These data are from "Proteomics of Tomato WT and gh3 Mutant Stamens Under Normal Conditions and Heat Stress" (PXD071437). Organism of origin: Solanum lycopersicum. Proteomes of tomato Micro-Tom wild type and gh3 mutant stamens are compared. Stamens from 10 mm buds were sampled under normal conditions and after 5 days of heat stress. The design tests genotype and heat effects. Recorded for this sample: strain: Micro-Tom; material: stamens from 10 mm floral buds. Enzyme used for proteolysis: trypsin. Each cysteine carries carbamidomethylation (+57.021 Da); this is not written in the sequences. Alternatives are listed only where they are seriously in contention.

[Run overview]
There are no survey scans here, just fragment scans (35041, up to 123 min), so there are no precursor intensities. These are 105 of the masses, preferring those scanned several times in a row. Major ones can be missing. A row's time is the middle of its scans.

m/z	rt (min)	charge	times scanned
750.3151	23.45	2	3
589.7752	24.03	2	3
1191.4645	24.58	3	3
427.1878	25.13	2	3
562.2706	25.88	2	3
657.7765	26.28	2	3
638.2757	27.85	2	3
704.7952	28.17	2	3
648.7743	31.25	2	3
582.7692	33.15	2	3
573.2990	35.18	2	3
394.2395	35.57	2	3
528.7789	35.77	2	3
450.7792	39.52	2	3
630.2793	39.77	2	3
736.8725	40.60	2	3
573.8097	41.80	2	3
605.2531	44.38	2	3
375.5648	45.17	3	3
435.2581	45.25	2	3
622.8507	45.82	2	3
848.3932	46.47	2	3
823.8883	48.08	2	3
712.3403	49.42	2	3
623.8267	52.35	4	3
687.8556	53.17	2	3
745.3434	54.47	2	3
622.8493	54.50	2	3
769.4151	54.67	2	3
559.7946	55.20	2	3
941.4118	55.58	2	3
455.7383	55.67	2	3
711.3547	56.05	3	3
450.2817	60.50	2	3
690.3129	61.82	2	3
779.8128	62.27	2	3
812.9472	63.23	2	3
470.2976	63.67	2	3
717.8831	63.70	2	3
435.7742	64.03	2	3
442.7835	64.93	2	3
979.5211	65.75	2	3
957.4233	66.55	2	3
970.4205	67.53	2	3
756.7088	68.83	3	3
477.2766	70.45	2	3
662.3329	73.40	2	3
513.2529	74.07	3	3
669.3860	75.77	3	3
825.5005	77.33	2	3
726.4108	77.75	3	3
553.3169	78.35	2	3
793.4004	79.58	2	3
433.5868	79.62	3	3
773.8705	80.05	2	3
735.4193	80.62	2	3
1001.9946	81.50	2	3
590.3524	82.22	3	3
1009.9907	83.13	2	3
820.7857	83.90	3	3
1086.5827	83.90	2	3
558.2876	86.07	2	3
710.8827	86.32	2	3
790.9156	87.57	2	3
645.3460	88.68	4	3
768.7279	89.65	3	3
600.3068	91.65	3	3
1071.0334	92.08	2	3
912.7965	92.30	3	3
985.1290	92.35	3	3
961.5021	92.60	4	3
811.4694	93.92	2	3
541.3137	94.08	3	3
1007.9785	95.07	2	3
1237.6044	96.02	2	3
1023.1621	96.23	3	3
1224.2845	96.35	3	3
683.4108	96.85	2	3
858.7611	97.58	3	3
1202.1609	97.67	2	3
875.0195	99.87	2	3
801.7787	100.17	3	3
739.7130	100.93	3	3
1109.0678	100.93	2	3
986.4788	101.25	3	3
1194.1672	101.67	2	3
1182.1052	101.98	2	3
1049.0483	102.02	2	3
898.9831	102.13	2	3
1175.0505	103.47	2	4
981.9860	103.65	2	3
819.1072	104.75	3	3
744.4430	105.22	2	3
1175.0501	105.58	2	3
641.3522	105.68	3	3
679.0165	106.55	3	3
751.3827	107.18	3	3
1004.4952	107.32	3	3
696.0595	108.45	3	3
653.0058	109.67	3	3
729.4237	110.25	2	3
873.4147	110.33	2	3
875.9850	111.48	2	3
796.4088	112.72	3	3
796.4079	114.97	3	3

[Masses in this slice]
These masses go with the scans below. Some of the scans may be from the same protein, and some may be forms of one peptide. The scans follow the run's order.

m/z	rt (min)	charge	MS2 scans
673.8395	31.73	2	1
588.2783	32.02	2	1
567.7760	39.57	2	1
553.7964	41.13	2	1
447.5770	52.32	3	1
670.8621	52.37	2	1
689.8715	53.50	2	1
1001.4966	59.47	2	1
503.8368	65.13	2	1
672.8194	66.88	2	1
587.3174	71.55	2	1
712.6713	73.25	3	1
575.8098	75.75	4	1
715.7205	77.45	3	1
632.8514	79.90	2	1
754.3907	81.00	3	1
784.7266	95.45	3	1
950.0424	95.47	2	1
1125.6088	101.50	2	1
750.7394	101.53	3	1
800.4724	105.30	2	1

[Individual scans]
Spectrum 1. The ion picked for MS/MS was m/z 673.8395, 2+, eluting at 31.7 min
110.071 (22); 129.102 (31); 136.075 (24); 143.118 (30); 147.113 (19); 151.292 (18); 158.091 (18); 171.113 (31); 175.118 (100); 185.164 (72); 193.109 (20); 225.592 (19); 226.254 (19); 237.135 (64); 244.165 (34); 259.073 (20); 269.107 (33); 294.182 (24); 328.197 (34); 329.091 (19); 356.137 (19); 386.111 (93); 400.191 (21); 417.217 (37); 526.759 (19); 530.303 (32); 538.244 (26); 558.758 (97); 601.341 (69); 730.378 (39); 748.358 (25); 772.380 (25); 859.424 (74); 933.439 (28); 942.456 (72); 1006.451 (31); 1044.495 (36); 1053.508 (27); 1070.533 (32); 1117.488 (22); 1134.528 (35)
Ions assigned:
175.118,y1 +R
417.217,y3 +QN
530.303,y4 +I
601.341,y5 +A
730.378,y6 +E
859.424,y7 +E
1006.451,y8 +M[Oxidation]
1134.528,y9 +Q
158.091,y1-NH3
400.191,y3-NH3
942.456,y8-CH4SO
1117.488,y9-NH3
558.758,y9-H2O++
185.164,a2
Top candidate: IVQM[Oxidation]EEAIQNR, very strong

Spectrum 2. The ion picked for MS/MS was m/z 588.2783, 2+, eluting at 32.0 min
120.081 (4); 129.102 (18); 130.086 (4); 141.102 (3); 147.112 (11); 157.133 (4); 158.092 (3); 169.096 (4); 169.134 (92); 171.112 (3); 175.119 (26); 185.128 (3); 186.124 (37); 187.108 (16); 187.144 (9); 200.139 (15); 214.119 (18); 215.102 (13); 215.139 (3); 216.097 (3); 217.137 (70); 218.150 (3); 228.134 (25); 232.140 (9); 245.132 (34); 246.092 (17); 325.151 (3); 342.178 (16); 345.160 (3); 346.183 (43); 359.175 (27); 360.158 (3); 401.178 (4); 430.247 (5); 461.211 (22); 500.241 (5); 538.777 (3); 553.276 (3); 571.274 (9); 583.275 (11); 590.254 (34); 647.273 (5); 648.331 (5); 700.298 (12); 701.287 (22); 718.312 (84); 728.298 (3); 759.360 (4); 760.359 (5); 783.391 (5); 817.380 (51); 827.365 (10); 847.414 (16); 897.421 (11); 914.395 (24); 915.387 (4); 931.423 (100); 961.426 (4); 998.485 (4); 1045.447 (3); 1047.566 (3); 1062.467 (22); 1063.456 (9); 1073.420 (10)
Ions assigned:
175.119,y1 +R
232.140,y2 +G
346.183,y3 +N
461.211,y4 +D
590.254,y5 +E
718.312,y6 +Q
817.380,y7 +V
931.423,y8 +N
1062.467,y9 +M
245.132,b2 +LM
359.175,b3 +N
158.092,y1-NH3
700.298,y6-H2O
701.287,y6-NH3
914.395,y8-NH3
217.137,a2
186.124,internal NV-CO
200.139,internal VQ-CO
214.119,internal NV
228.134,internal VQ
246.092,internal MN
342.178,internal NVQ
345.160,internal MNV
Top candidate: LMNVQEDNGR, very strong

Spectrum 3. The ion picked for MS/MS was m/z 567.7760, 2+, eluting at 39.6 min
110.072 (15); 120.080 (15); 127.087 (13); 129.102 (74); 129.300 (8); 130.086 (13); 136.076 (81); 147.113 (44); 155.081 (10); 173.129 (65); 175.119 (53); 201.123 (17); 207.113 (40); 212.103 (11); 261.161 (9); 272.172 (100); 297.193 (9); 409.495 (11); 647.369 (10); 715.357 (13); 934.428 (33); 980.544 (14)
Ions assigned:
175.119,y1 +R
272.172,y2 +P
934.428,y8
201.123,b2 +SL
173.129,a2
136.076,Imm-Y
Top candidate: SLGYTEPDPR, very weak

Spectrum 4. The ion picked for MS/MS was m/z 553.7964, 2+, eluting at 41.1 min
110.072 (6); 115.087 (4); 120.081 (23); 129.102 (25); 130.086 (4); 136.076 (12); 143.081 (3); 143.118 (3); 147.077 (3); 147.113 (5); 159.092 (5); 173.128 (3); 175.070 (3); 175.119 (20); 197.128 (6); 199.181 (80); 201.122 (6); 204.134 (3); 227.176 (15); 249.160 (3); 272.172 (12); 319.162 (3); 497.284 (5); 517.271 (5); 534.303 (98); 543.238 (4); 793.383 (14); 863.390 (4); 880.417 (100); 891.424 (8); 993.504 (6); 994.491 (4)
Ions assigned:
175.119,y1 +R
534.303,y4 +PVY
793.383,y7 +SGD
880.417,y8 +S
993.504,y9 +I
227.176,b2 +II
863.390,y8-NH3
199.181,a2
147.077,internal SS-CO
173.128,internal IS-CO
175.070,internal SS
197.128,internal PV
201.122,internal IS
136.076,Imm-Y
Top candidate: IISSGDPVYR, very strong

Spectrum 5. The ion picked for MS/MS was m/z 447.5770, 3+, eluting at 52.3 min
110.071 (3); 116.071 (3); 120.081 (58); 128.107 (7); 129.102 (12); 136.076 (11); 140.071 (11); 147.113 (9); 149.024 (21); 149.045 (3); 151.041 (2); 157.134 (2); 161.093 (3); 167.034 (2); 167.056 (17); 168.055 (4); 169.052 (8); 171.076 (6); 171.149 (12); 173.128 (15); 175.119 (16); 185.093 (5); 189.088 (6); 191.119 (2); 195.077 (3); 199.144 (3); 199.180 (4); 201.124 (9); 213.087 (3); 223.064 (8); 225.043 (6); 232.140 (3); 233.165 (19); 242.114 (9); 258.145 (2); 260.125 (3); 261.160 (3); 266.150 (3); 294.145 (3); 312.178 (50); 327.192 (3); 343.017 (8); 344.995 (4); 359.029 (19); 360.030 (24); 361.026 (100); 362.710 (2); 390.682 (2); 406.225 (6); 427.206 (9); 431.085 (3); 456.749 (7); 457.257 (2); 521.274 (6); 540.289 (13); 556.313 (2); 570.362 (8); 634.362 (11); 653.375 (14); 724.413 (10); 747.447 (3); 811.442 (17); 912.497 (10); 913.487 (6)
Ions assigned:
175.119,y1 +R
312.178,y2 +H
427.206,y3 +D
540.289,y4 +I
653.375,y5 +L
327.192,y5++
724.413,y6 +A
362.710,y6++
811.442,y7 +S
406.225,y7++
912.497,y8 +T
456.749,y8++
213.087,b2-H2O
242.114,internal TSA-H2O
260.125,internal TSA
110.071,Imm-H
Top candidate: ETVVTSALIDHR, very strong

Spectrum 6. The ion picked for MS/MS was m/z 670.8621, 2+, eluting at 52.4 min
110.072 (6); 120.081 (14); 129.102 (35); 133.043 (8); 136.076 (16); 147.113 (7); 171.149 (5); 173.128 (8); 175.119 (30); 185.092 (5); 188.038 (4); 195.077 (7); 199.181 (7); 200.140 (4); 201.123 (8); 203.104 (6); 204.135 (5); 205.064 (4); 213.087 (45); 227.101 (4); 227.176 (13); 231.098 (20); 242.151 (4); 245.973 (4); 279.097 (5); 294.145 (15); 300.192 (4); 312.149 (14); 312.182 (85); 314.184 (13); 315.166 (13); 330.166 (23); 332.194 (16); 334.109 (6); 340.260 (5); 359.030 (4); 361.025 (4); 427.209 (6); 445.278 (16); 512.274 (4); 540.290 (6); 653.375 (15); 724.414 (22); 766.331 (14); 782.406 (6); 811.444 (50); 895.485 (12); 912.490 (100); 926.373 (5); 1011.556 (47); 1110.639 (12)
Same neutral mass as scan 5, in a different charge state and at about the same time. Recurring here: that scan's y1, y2, y3, y4, y5, y6, y7 and y8.
Ions assigned:
175.119,y1 +R
312.182,y2 +H
427.209,y3 +D
540.290,y4 +I
653.375,y5 +L
724.414,y6 +A
811.444,y7 +S
912.490,y8 +T
1011.556,y9 +V
1110.639,y10 +V
231.098,b2 +ET
330.166,b3 +V
213.087,b2-H2O
512.274,b5-H2O
203.104,a2
173.128,internal TV-CO
199.181,internal LI-CO
201.123,internal TV
227.176,internal LI
300.192,internal TVV
110.072,Imm-H
Top candidate: ETVVTSALIDHR, very strong

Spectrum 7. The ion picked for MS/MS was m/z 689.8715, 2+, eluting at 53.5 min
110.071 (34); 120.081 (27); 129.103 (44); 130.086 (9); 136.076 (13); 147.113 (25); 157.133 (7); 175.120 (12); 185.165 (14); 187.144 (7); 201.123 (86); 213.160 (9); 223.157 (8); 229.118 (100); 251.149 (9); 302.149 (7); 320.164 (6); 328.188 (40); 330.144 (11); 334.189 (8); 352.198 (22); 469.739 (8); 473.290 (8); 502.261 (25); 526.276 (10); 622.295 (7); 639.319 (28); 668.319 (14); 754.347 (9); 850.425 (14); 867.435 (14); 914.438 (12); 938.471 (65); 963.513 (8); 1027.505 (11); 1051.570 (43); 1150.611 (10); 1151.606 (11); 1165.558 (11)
Ions assigned:
147.113,y1 +K
502.261,y5
639.319,y6 +H
320.164,y6++
754.347,y7 +D
867.435,y8 +I
938.471,y9 +A
469.739,y9++
1051.570,y10 +I
526.276,y10++
1150.611,y11 +V
229.118,b2 +DI
328.188,b3 +V
129.103,y1-H2O
130.086,y1-NH3
622.295,y6-NH3
201.123,a2
185.165,internal IV-CO
213.160,internal IV
110.071,Imm-H
1151.606,y11 iso1
Top candidate: DIVIAIDHGPNSK, very strong

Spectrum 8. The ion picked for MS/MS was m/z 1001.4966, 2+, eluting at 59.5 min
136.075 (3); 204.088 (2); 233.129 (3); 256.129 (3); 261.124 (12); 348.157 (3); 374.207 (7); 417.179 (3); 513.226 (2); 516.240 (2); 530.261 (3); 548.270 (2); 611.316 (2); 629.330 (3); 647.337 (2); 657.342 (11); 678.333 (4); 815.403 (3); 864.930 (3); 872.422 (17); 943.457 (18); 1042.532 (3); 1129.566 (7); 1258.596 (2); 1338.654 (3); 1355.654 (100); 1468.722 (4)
Ions assigned:
657.342,y6
815.403,y8 +GT
872.422,y9 +G
943.457,y10 +A
1042.532,y11 +V
1129.566,y12 +S
1258.596,y13 +E
1355.654,y14 +P
678.333,y14++
1468.722,y15 +L
864.930,y17++ +PY
647.337,b6
1338.654,y14-NH3
256.129,b3-H2O
516.240,b5-H2O
629.330,b6-H2O
233.129,internal PY-CO
261.124,internal PY
348.157,internal SPY
374.207,internal PYL
136.075,Imm-Y
Top candidate: VSSPYLPESVAGGTPAANER, very strong

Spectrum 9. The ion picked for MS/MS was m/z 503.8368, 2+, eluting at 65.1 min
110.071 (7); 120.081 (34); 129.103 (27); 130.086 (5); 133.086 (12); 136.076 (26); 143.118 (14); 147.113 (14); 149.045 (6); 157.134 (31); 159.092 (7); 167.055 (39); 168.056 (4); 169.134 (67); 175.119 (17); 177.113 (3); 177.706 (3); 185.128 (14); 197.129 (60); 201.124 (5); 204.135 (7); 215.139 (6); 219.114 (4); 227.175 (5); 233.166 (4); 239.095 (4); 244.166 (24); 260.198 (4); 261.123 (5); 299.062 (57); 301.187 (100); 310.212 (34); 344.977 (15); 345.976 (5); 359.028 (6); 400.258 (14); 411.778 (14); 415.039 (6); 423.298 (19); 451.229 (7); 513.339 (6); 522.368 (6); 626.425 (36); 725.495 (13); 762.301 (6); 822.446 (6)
Ions assigned:
147.113,y1 +K
204.135,y2 +G
301.187,y3 +P
400.258,y4 +V
513.339,y5 +I
626.425,y6 +I
725.495,y7 +V
411.778,y8++ +P
185.128,b2 +IA
129.103,y1-H2O
130.086,y1-NH3
157.134,a2
310.212,internal PVI
423.298,internal PVII
522.368,internal PVIIV
Top candidate: IAPVIIVPGK, very strong

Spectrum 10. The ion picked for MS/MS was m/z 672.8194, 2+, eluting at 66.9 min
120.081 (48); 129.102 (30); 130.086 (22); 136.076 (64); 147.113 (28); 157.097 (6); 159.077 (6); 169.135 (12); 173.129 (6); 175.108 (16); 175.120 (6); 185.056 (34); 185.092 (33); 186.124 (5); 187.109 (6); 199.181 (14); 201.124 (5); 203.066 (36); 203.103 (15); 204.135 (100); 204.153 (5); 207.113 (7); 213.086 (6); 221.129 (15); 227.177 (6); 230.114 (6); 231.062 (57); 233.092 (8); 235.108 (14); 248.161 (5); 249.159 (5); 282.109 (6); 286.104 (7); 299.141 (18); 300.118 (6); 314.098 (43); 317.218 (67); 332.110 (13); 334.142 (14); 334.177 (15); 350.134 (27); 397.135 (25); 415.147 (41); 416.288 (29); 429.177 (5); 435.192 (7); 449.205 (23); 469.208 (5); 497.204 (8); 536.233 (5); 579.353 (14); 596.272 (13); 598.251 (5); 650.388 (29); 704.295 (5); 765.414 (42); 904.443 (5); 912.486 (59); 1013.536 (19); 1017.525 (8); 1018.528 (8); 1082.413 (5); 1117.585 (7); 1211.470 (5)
Ions assigned:
147.113,y1 +K
204.135,y2 +G
317.218,y3 +I
416.288,y4 +V
579.353,y5 +Y
650.388,y6 +A
765.414,y7 +D
912.486,y8 +F
1013.536,y9 +T
231.062,b2 +DD
332.110,b3 +T
129.102,y1-H2O
130.086,y1-NH3
186.124,y2-H2O
187.109,y2-NH3
314.098,b3-H2O
415.147,b4-H2O
203.066,a2
175.108,internal TT-CO
185.092,internal TT-H2O
203.103,internal TT
207.113,internal AY-CO
235.108,internal AY
334.142,internal FDA
334.177,internal AYV
350.134,internal DAY
449.205,internal DAYV
497.204,internal FDAY
120.081,Imm-F
136.076,Imm-Y
Top candidate: DDTTFDAYVIGK, very strong

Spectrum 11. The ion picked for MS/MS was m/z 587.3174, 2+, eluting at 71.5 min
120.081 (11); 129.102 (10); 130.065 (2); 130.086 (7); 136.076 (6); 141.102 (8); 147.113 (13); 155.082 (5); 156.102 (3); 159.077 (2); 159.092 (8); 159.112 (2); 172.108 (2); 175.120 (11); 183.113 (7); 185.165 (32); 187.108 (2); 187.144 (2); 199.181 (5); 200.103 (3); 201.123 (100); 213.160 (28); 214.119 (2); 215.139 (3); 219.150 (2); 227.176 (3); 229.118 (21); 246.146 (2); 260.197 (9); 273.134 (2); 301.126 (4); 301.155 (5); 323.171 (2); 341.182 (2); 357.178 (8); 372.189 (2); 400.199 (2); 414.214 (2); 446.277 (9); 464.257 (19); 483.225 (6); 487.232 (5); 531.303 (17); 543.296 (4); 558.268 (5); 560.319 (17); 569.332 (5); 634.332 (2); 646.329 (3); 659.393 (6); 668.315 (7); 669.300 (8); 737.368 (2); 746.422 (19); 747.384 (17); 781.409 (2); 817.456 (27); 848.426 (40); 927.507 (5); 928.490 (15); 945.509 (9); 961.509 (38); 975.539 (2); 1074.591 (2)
Ions assigned:
147.113,y1 +K
260.197,y2 +L
446.277,y3 +W
560.319,y4 +N
659.393,y5 +V
746.422,y6 +S
817.456,y7 +A
945.509,y8 +Q
229.118,b2 +DI
357.178,b3 +Q
129.102,y1-H2O
130.086,y1-NH3
543.296,y4-NH3
927.507,y8-H2O
928.490,y8-NH3
464.257,y8-H2O++
201.123,a2
159.077,internal AS
159.112,internal SV-CO
172.108,internal QA-CO
187.108,internal SV
200.103,internal QA
214.119,internal VN
372.189,internal ASVN
400.199,internal VNW
414.214,internal NWL
487.232,internal SVNW
159.092,Imm-W
Top candidate: DIQASVNWLK, very strong
Apparently also in the isolation window: VLITTDVWAR, 2+, precursor 587.34. Ions: y1 175.120, b2 213.160, y4 531.303, y5 646.329, y6 747.384, y7 848.426, y8 961.509, y9 1074.591

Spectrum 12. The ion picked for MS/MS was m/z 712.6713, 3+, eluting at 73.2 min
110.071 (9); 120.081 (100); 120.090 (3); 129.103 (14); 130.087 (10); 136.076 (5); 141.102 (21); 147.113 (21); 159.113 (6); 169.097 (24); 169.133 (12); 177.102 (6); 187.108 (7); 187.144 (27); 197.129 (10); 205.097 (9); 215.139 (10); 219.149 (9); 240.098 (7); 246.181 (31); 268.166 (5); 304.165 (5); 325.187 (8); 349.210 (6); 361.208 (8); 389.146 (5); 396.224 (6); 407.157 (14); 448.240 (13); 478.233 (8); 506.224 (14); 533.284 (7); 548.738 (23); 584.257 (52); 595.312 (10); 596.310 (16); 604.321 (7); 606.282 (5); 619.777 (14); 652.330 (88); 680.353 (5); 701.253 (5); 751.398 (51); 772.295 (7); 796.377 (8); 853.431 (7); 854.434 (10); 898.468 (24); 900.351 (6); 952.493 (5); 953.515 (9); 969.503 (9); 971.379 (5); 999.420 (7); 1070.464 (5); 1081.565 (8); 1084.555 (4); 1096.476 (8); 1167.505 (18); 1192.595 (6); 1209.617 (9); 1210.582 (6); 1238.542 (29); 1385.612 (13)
Ions assigned:
147.113,y1 +K
246.181,y2 +V
361.208,y3 +D
448.240,y4 +S
595.312,y5 +F
652.330,y6 +G
898.468,y8 +FV
969.503,y9 +A
169.097,b2 +AP
268.166,b3 +V
396.224,b4 +Q
604.321,b6 +AH
1167.505,b11
584.257,b11++
1238.542,b12 +A
619.777,b12++
1385.612,b13 +F
129.103,y1-H2O
130.087,y1-NH3
141.102,a2
169.133,internal PV-CO
177.102,internal FG-CO
197.129,internal PV
205.097,internal FG
304.165,internal FVG
325.187,internal PVQ
407.157,internal GFSD
533.284,internal PVQAH
680.353,internal PVQAHF
110.071,Imm-H
120.081,Imm-F
Top candidate: APVQAHFGEDDAFVGFSDVK, very strong

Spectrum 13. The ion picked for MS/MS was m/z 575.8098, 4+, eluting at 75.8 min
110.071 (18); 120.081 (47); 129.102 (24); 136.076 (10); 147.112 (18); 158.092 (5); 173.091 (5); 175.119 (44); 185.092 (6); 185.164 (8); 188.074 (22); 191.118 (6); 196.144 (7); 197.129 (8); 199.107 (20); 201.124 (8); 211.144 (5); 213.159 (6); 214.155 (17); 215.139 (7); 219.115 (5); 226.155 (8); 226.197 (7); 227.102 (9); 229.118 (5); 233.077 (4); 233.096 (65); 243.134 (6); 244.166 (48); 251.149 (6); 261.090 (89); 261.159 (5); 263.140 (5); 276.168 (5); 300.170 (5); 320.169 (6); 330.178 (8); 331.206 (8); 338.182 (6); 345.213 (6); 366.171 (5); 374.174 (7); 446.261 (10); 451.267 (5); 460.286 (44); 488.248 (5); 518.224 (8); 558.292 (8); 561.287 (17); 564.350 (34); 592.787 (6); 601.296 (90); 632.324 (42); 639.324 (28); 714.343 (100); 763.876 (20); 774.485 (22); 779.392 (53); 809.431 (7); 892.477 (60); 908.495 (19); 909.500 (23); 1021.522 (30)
Ions assigned:
175.119,y1 +R
488.248,y8++
601.296,y10++ +PE
714.343,y12++ +PE
763.876,y13++ +V
251.149,b2 +LH
338.182,b3 +S
451.267,b4 +L
564.350,b5 +I
331.206,b6++ +P
774.485,b7 +I
158.092,y1-NH3
592.787,y10-NH3++
320.169,b3-H2O
110.071,Imm-H
Top candidate: LHSLIPIVPEPELDRETGER, very strong

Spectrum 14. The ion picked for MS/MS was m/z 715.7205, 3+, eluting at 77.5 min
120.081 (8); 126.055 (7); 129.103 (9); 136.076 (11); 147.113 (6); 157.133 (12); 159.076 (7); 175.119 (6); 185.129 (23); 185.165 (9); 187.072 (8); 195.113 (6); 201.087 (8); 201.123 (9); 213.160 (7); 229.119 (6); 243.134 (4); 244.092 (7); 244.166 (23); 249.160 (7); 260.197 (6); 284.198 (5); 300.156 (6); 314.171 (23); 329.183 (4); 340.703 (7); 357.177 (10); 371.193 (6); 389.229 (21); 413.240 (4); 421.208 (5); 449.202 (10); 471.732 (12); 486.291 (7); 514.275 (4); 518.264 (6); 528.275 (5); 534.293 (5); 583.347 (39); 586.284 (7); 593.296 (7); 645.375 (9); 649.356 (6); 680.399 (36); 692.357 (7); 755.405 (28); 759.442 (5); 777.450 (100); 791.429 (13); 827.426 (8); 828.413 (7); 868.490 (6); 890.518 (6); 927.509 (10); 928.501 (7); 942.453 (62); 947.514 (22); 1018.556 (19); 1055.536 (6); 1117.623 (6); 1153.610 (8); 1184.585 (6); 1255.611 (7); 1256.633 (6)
Ions assigned:
147.113,y1 +K
260.197,y2 +I
486.291,y4 +PE
583.347,y5 +P
680.399,y6 +P
340.703,y6++
777.450,y7 +P
389.229,y7++
187.072,b2 +DA
244.092,b3 +G
357.177,b4 +I
827.426,b8
942.453,b9 +D
471.732,b9++
1055.536,b10 +I
528.275,b10++
1184.585,b11 +E
1255.611,b12 +A
129.103,y1-H2O
759.442,y7-H2O
159.076,a2
329.183,a4
157.133,internal AL-CO
185.129,internal AL
195.113,internal PP
201.087,internal EA
201.123,internal DL-CO
229.119,internal DL
243.134,internal IE
314.171,internal IEA
421.208,internal PPPE
518.264,internal PPPPE
534.293,internal PPPEI
Top candidate: DAGIKDLNDIEALPPPPEIK, very strong

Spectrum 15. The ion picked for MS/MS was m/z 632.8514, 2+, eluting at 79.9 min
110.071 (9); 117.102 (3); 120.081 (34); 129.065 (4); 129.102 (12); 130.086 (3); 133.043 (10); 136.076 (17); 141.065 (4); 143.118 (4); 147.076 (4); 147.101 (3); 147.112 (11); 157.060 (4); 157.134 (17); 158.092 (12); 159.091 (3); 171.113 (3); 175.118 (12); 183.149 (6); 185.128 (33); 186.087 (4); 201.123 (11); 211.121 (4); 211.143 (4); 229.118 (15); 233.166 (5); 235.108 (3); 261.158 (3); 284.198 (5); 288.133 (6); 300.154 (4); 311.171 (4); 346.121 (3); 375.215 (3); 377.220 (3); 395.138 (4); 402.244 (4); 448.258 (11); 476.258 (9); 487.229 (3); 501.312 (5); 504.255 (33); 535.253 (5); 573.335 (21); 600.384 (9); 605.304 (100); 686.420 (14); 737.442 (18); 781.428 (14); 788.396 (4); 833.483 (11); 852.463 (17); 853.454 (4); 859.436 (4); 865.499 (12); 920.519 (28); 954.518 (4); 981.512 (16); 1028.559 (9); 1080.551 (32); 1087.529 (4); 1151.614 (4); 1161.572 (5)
Ions assigned:
147.112,y1 +K
377.220,y3 +MV
448.258,y4 +A
781.428,y7 +FSV
852.463,y8 +A
981.512,y9 +E
1151.614,y11 +AV
185.128,b2 +LA
284.198,b3 +V
129.102,y1-H2O
130.086,y1-NH3
157.134,a2
300.154,internal AVE
120.081,Imm-F
Top candidate: LAVEAFSVAMVK, very strong
Apparently also in the isolation window: NACSFIGELVR, 2+, precursor 633.32. Ions: y1 175.118, b2 186.087, b3 346.121, y5 573.335, y6 686.420, y7 833.483, y8 920.519, y9 1080.551

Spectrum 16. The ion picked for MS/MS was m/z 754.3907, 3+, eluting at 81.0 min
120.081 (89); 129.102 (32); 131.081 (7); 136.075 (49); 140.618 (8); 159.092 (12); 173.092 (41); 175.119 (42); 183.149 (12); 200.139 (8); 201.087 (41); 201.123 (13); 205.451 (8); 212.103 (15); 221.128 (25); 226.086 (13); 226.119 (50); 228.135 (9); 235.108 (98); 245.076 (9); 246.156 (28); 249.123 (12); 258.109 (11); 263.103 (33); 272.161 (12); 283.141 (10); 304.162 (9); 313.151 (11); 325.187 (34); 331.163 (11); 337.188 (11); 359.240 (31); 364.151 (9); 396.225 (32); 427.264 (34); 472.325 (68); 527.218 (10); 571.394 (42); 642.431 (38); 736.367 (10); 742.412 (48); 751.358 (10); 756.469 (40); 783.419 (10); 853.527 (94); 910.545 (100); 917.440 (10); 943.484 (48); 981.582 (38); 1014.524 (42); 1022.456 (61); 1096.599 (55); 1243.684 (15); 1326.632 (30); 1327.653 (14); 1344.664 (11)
Ions assigned:
175.119,y1 +R
246.156,y2 +A
359.240,y3 +I
472.325,y4 +L
571.394,y5 +V
642.431,y6 +A
756.469,y7 +N
853.527,y8 +P
427.264,y8++
910.545,y9 +G
981.582,y10 +A
1096.599,y11 +D
1243.684,y12 +F
201.087,b2 +AE
258.109,b3 +G
917.440,b9
943.484,y18-NH3++
736.367,b8-H2O
173.092,a2
200.139,internal QV-CO
212.103,internal PN
221.128,internal TF-CO
226.119,internal PQ
228.135,internal QV
235.108,internal AY
249.123,internal TF
263.103,internal FD
283.141,internal PNA
325.187,internal PQV
364.151,internal TFD
396.225,internal PQVA
527.218,internal YTFD
120.081,Imm-F
136.075,Imm-Y
Top candidate: AEGTPQVAYTFDAGPNAVLIAR, very strong

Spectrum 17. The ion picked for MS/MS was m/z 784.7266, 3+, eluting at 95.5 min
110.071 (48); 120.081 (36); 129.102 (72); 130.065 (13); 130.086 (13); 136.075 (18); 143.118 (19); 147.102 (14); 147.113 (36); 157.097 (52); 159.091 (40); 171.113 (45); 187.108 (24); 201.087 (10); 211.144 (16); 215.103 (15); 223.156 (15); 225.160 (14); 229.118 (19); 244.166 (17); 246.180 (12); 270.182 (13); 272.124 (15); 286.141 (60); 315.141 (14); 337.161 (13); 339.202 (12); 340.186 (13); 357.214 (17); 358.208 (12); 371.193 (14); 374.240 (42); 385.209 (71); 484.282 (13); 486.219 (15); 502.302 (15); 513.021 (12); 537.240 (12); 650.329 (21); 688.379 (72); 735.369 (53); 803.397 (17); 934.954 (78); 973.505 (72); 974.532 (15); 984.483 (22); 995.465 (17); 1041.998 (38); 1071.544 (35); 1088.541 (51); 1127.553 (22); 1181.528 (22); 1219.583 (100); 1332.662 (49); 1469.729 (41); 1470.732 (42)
Ions assigned:
147.113,y1 +K
246.180,y2 +V
374.240,y4 +GA
502.302,y5 +Q
688.379,y6 +W
803.397,y7 +D
973.505,y9 +GL
1088.541,y10 +D
1219.583,y11 +M
1332.662,y12 +L
1469.729,y13 +H
735.369,y13++
934.954,y17++
984.483,y18++ +V
1041.998,y19++ +D
157.097,b2 +VG
270.182,b3 +L
385.209,b4 +D
484.282,b5 +V
130.086,y1-NH3
357.214,y4-NH3
129.102,a2
143.118,internal GL-CO
171.113,internal GL
187.108,internal DV-CO
201.087,internal AE
215.103,internal DV
229.118,internal LD
272.124,internal AEA
286.141,internal GLD
337.161,internal AQH
371.193,internal VAEA
110.071,Imm-H
159.091,Imm-W
1470.732,y13 iso1
Top candidate: VGLDVAEAQHLMDGLDWQGAVK, very strong

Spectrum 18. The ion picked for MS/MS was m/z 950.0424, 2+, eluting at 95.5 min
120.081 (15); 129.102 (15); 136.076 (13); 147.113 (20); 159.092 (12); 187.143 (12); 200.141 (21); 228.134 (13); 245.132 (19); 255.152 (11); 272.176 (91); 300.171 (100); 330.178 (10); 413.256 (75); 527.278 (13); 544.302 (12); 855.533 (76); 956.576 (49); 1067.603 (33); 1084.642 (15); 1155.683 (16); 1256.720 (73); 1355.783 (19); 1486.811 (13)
Ions assigned:
147.113,y1 +K
855.533,y8
956.576,y9 +T
1084.642,y10 +Q
1155.683,y11 +A
1256.720,y12 +T
1355.783,y13 +V
1486.811,y14 +M
300.171,b2 +WI
413.256,b3 +L
544.302,b4 +M
129.102,y1-H2O
1067.603,y10-NH3
272.176,a2
200.141,internal NI-CO
228.134,internal NI
245.132,internal LM
159.092,Imm-W
Top candidate: WILMVTAQTPTNIAVIK, very strong

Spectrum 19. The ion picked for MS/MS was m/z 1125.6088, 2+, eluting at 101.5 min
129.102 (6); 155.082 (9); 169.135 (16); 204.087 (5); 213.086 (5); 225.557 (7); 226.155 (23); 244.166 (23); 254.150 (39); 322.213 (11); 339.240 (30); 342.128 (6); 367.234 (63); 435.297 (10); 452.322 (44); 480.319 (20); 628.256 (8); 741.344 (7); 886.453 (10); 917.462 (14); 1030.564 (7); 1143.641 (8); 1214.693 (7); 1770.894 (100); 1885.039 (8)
Ions assigned:
244.166,y2 +PK
1030.564,y9
1143.641,y10 +L
1214.693,y11 +A
1770.894,y16
155.082,b2 +GP
254.150,b3 +V
367.234,b4 +L
480.319,b5 +L
129.102,y1-H2O
339.240,y3-H2O
226.155,a3
452.322,a5
213.086,internal PD
342.128,internal PDE
628.256,internal PDESQA
Top candidate: GPVLLPDESQALLCLETGLPK, strong

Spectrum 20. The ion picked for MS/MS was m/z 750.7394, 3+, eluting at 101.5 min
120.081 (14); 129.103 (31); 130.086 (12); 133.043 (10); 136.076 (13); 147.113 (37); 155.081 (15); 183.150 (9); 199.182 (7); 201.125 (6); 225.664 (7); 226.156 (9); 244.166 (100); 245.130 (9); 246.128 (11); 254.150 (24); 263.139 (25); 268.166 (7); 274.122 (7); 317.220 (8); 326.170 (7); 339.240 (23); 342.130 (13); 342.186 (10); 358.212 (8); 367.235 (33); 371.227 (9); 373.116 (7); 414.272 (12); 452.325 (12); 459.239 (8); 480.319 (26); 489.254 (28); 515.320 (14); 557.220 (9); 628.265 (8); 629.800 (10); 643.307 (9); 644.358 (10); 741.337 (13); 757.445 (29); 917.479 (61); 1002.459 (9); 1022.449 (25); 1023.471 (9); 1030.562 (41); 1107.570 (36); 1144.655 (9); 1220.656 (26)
Same neutral mass as scan 19, at another charge and at about the same time. Shared peaks include that scan's b2, b3, b4, b5, y2 and y9.
Ions assigned:
147.113,y1 +K
244.166,y2 +P
414.272,y4 +GL
515.320,y5 +T
644.358,y6 +E
757.445,y7 +L
917.479,y8 +C
459.239,y8++
1030.562,y9 +L
155.081,b2 +GP
254.150,b3 +V
367.235,b4 +L
480.319,b5 +L
1107.570,b11
1220.656,b12 +L
129.103,y1-H2O
130.086,y1-NH3
339.240,y3-H2O
226.156,a3
452.325,a5
246.128,internal LC-CO
268.166,internal GLP
274.122,internal LC
326.170,internal LPD
342.130,internal PDE
557.220,internal PDESQ
133.043,Imm-C(cam)
Top candidate: GPVLLPDESQALLCLETGLPK, very strong

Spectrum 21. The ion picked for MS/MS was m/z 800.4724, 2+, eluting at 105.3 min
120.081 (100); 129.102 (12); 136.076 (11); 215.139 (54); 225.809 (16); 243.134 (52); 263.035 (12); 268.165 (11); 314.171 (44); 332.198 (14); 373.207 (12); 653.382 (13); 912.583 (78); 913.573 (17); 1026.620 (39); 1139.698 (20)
Ions assigned:
912.583,y8
1026.620,y9 +N
1139.698,y10 +L
243.134,b2 +EL
314.171,b3 +A
129.102,y1-H2O
215.139,a2
332.198,internal LAF
653.382,internal PELTIV
120.081,Imm-F
Top candidate: ELAFLNPELTIVLK, strong

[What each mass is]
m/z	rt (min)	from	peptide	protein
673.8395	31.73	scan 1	IVQM[Oxidation]EEAIQNR	MDC
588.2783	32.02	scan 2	LMNVQEDNGR	MDC
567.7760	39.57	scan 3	SLGYTEPDPR (only a guess)	Homoserine dehydrogenase (A0A3Q7J0L1), if the peptide is right
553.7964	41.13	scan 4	IISSGDPVYR	Homoserine dehydrogenase (A0A3Q7J0L1)
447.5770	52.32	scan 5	ETVVTSALIDHR	MDC
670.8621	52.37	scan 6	ETVVTSALIDHR	MDC
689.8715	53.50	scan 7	DIVIAIDHGPNSK	Rd2
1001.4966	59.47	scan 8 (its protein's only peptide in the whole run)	VSSPYLPESVAGGTPAANER	AD domain-containing protein (A0A3Q7GU14) (rests on one peptide)
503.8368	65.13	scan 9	IAPVIIVPGK	Rd2
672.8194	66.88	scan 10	DDTTFDAYVIGK	Dienelactone hydrolase domain-containing protein (A0A3Q7GJK2)
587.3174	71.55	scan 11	DIQASVNWLK	Dienelactone hydrolase domain-containing protein (A0A3Q7GJK2)
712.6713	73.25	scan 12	APVQAHFGEDDAFVGFSDVK	Dienelactone hydrolase domain-containing protein (A0A3Q7GJK2)
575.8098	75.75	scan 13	LHSLIPIVPEPELDRETGER	Rd2
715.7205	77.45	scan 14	DAGIKDLNDIEALPPPPEIK	MDC
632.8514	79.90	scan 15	LAVEAFSVAMVK	Rd2
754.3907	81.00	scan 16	AEGTPQVAYTFDAGPNAVLIAR	MDC
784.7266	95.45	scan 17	VGLDVAEAQHLMDGLDWQGAVK	Dienelactone hydrolase domain-containing protein (A0A3Q7GJK2)
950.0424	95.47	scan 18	WILMVTAQTPTNIAVIK	MDC
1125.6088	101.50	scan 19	GPVLLPDESQALLCLETGLPK	MDC
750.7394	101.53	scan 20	GPVLLPDESQALLCLETGLPK	MDC
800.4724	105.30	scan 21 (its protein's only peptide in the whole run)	ELAFLNPELTIVLK	DNA gyrase subunit B (A0A3Q7JUG1) (rests on one peptide)

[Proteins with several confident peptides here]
- Scans 1, 2, 5, 6, 14, 16, 18, 19 and 20: 7 peptides of Diphosphomevalonate decarboxylase (MDC, A8WBX7). These scans cover residues 9-25, 146-155, 225-236, 245-255, 302-323, 360-379 and 402-422 of its 422 residues.
- Scans 7, 9, 13 and 15: 4 peptides of Response to dessication 2 (Rd2, K4B3I4). These scans cover residues 17-36, 41-53, 95-106 and 160-169 of its 177 residues.
- Scans 10, 11, 12 and 17: 4 peptides of Dienelactone hydrolase domain-containing protein (A0A3Q7GJK2). These scans cover residues 57-68, 113-144 and 195-214 of its 218 residues.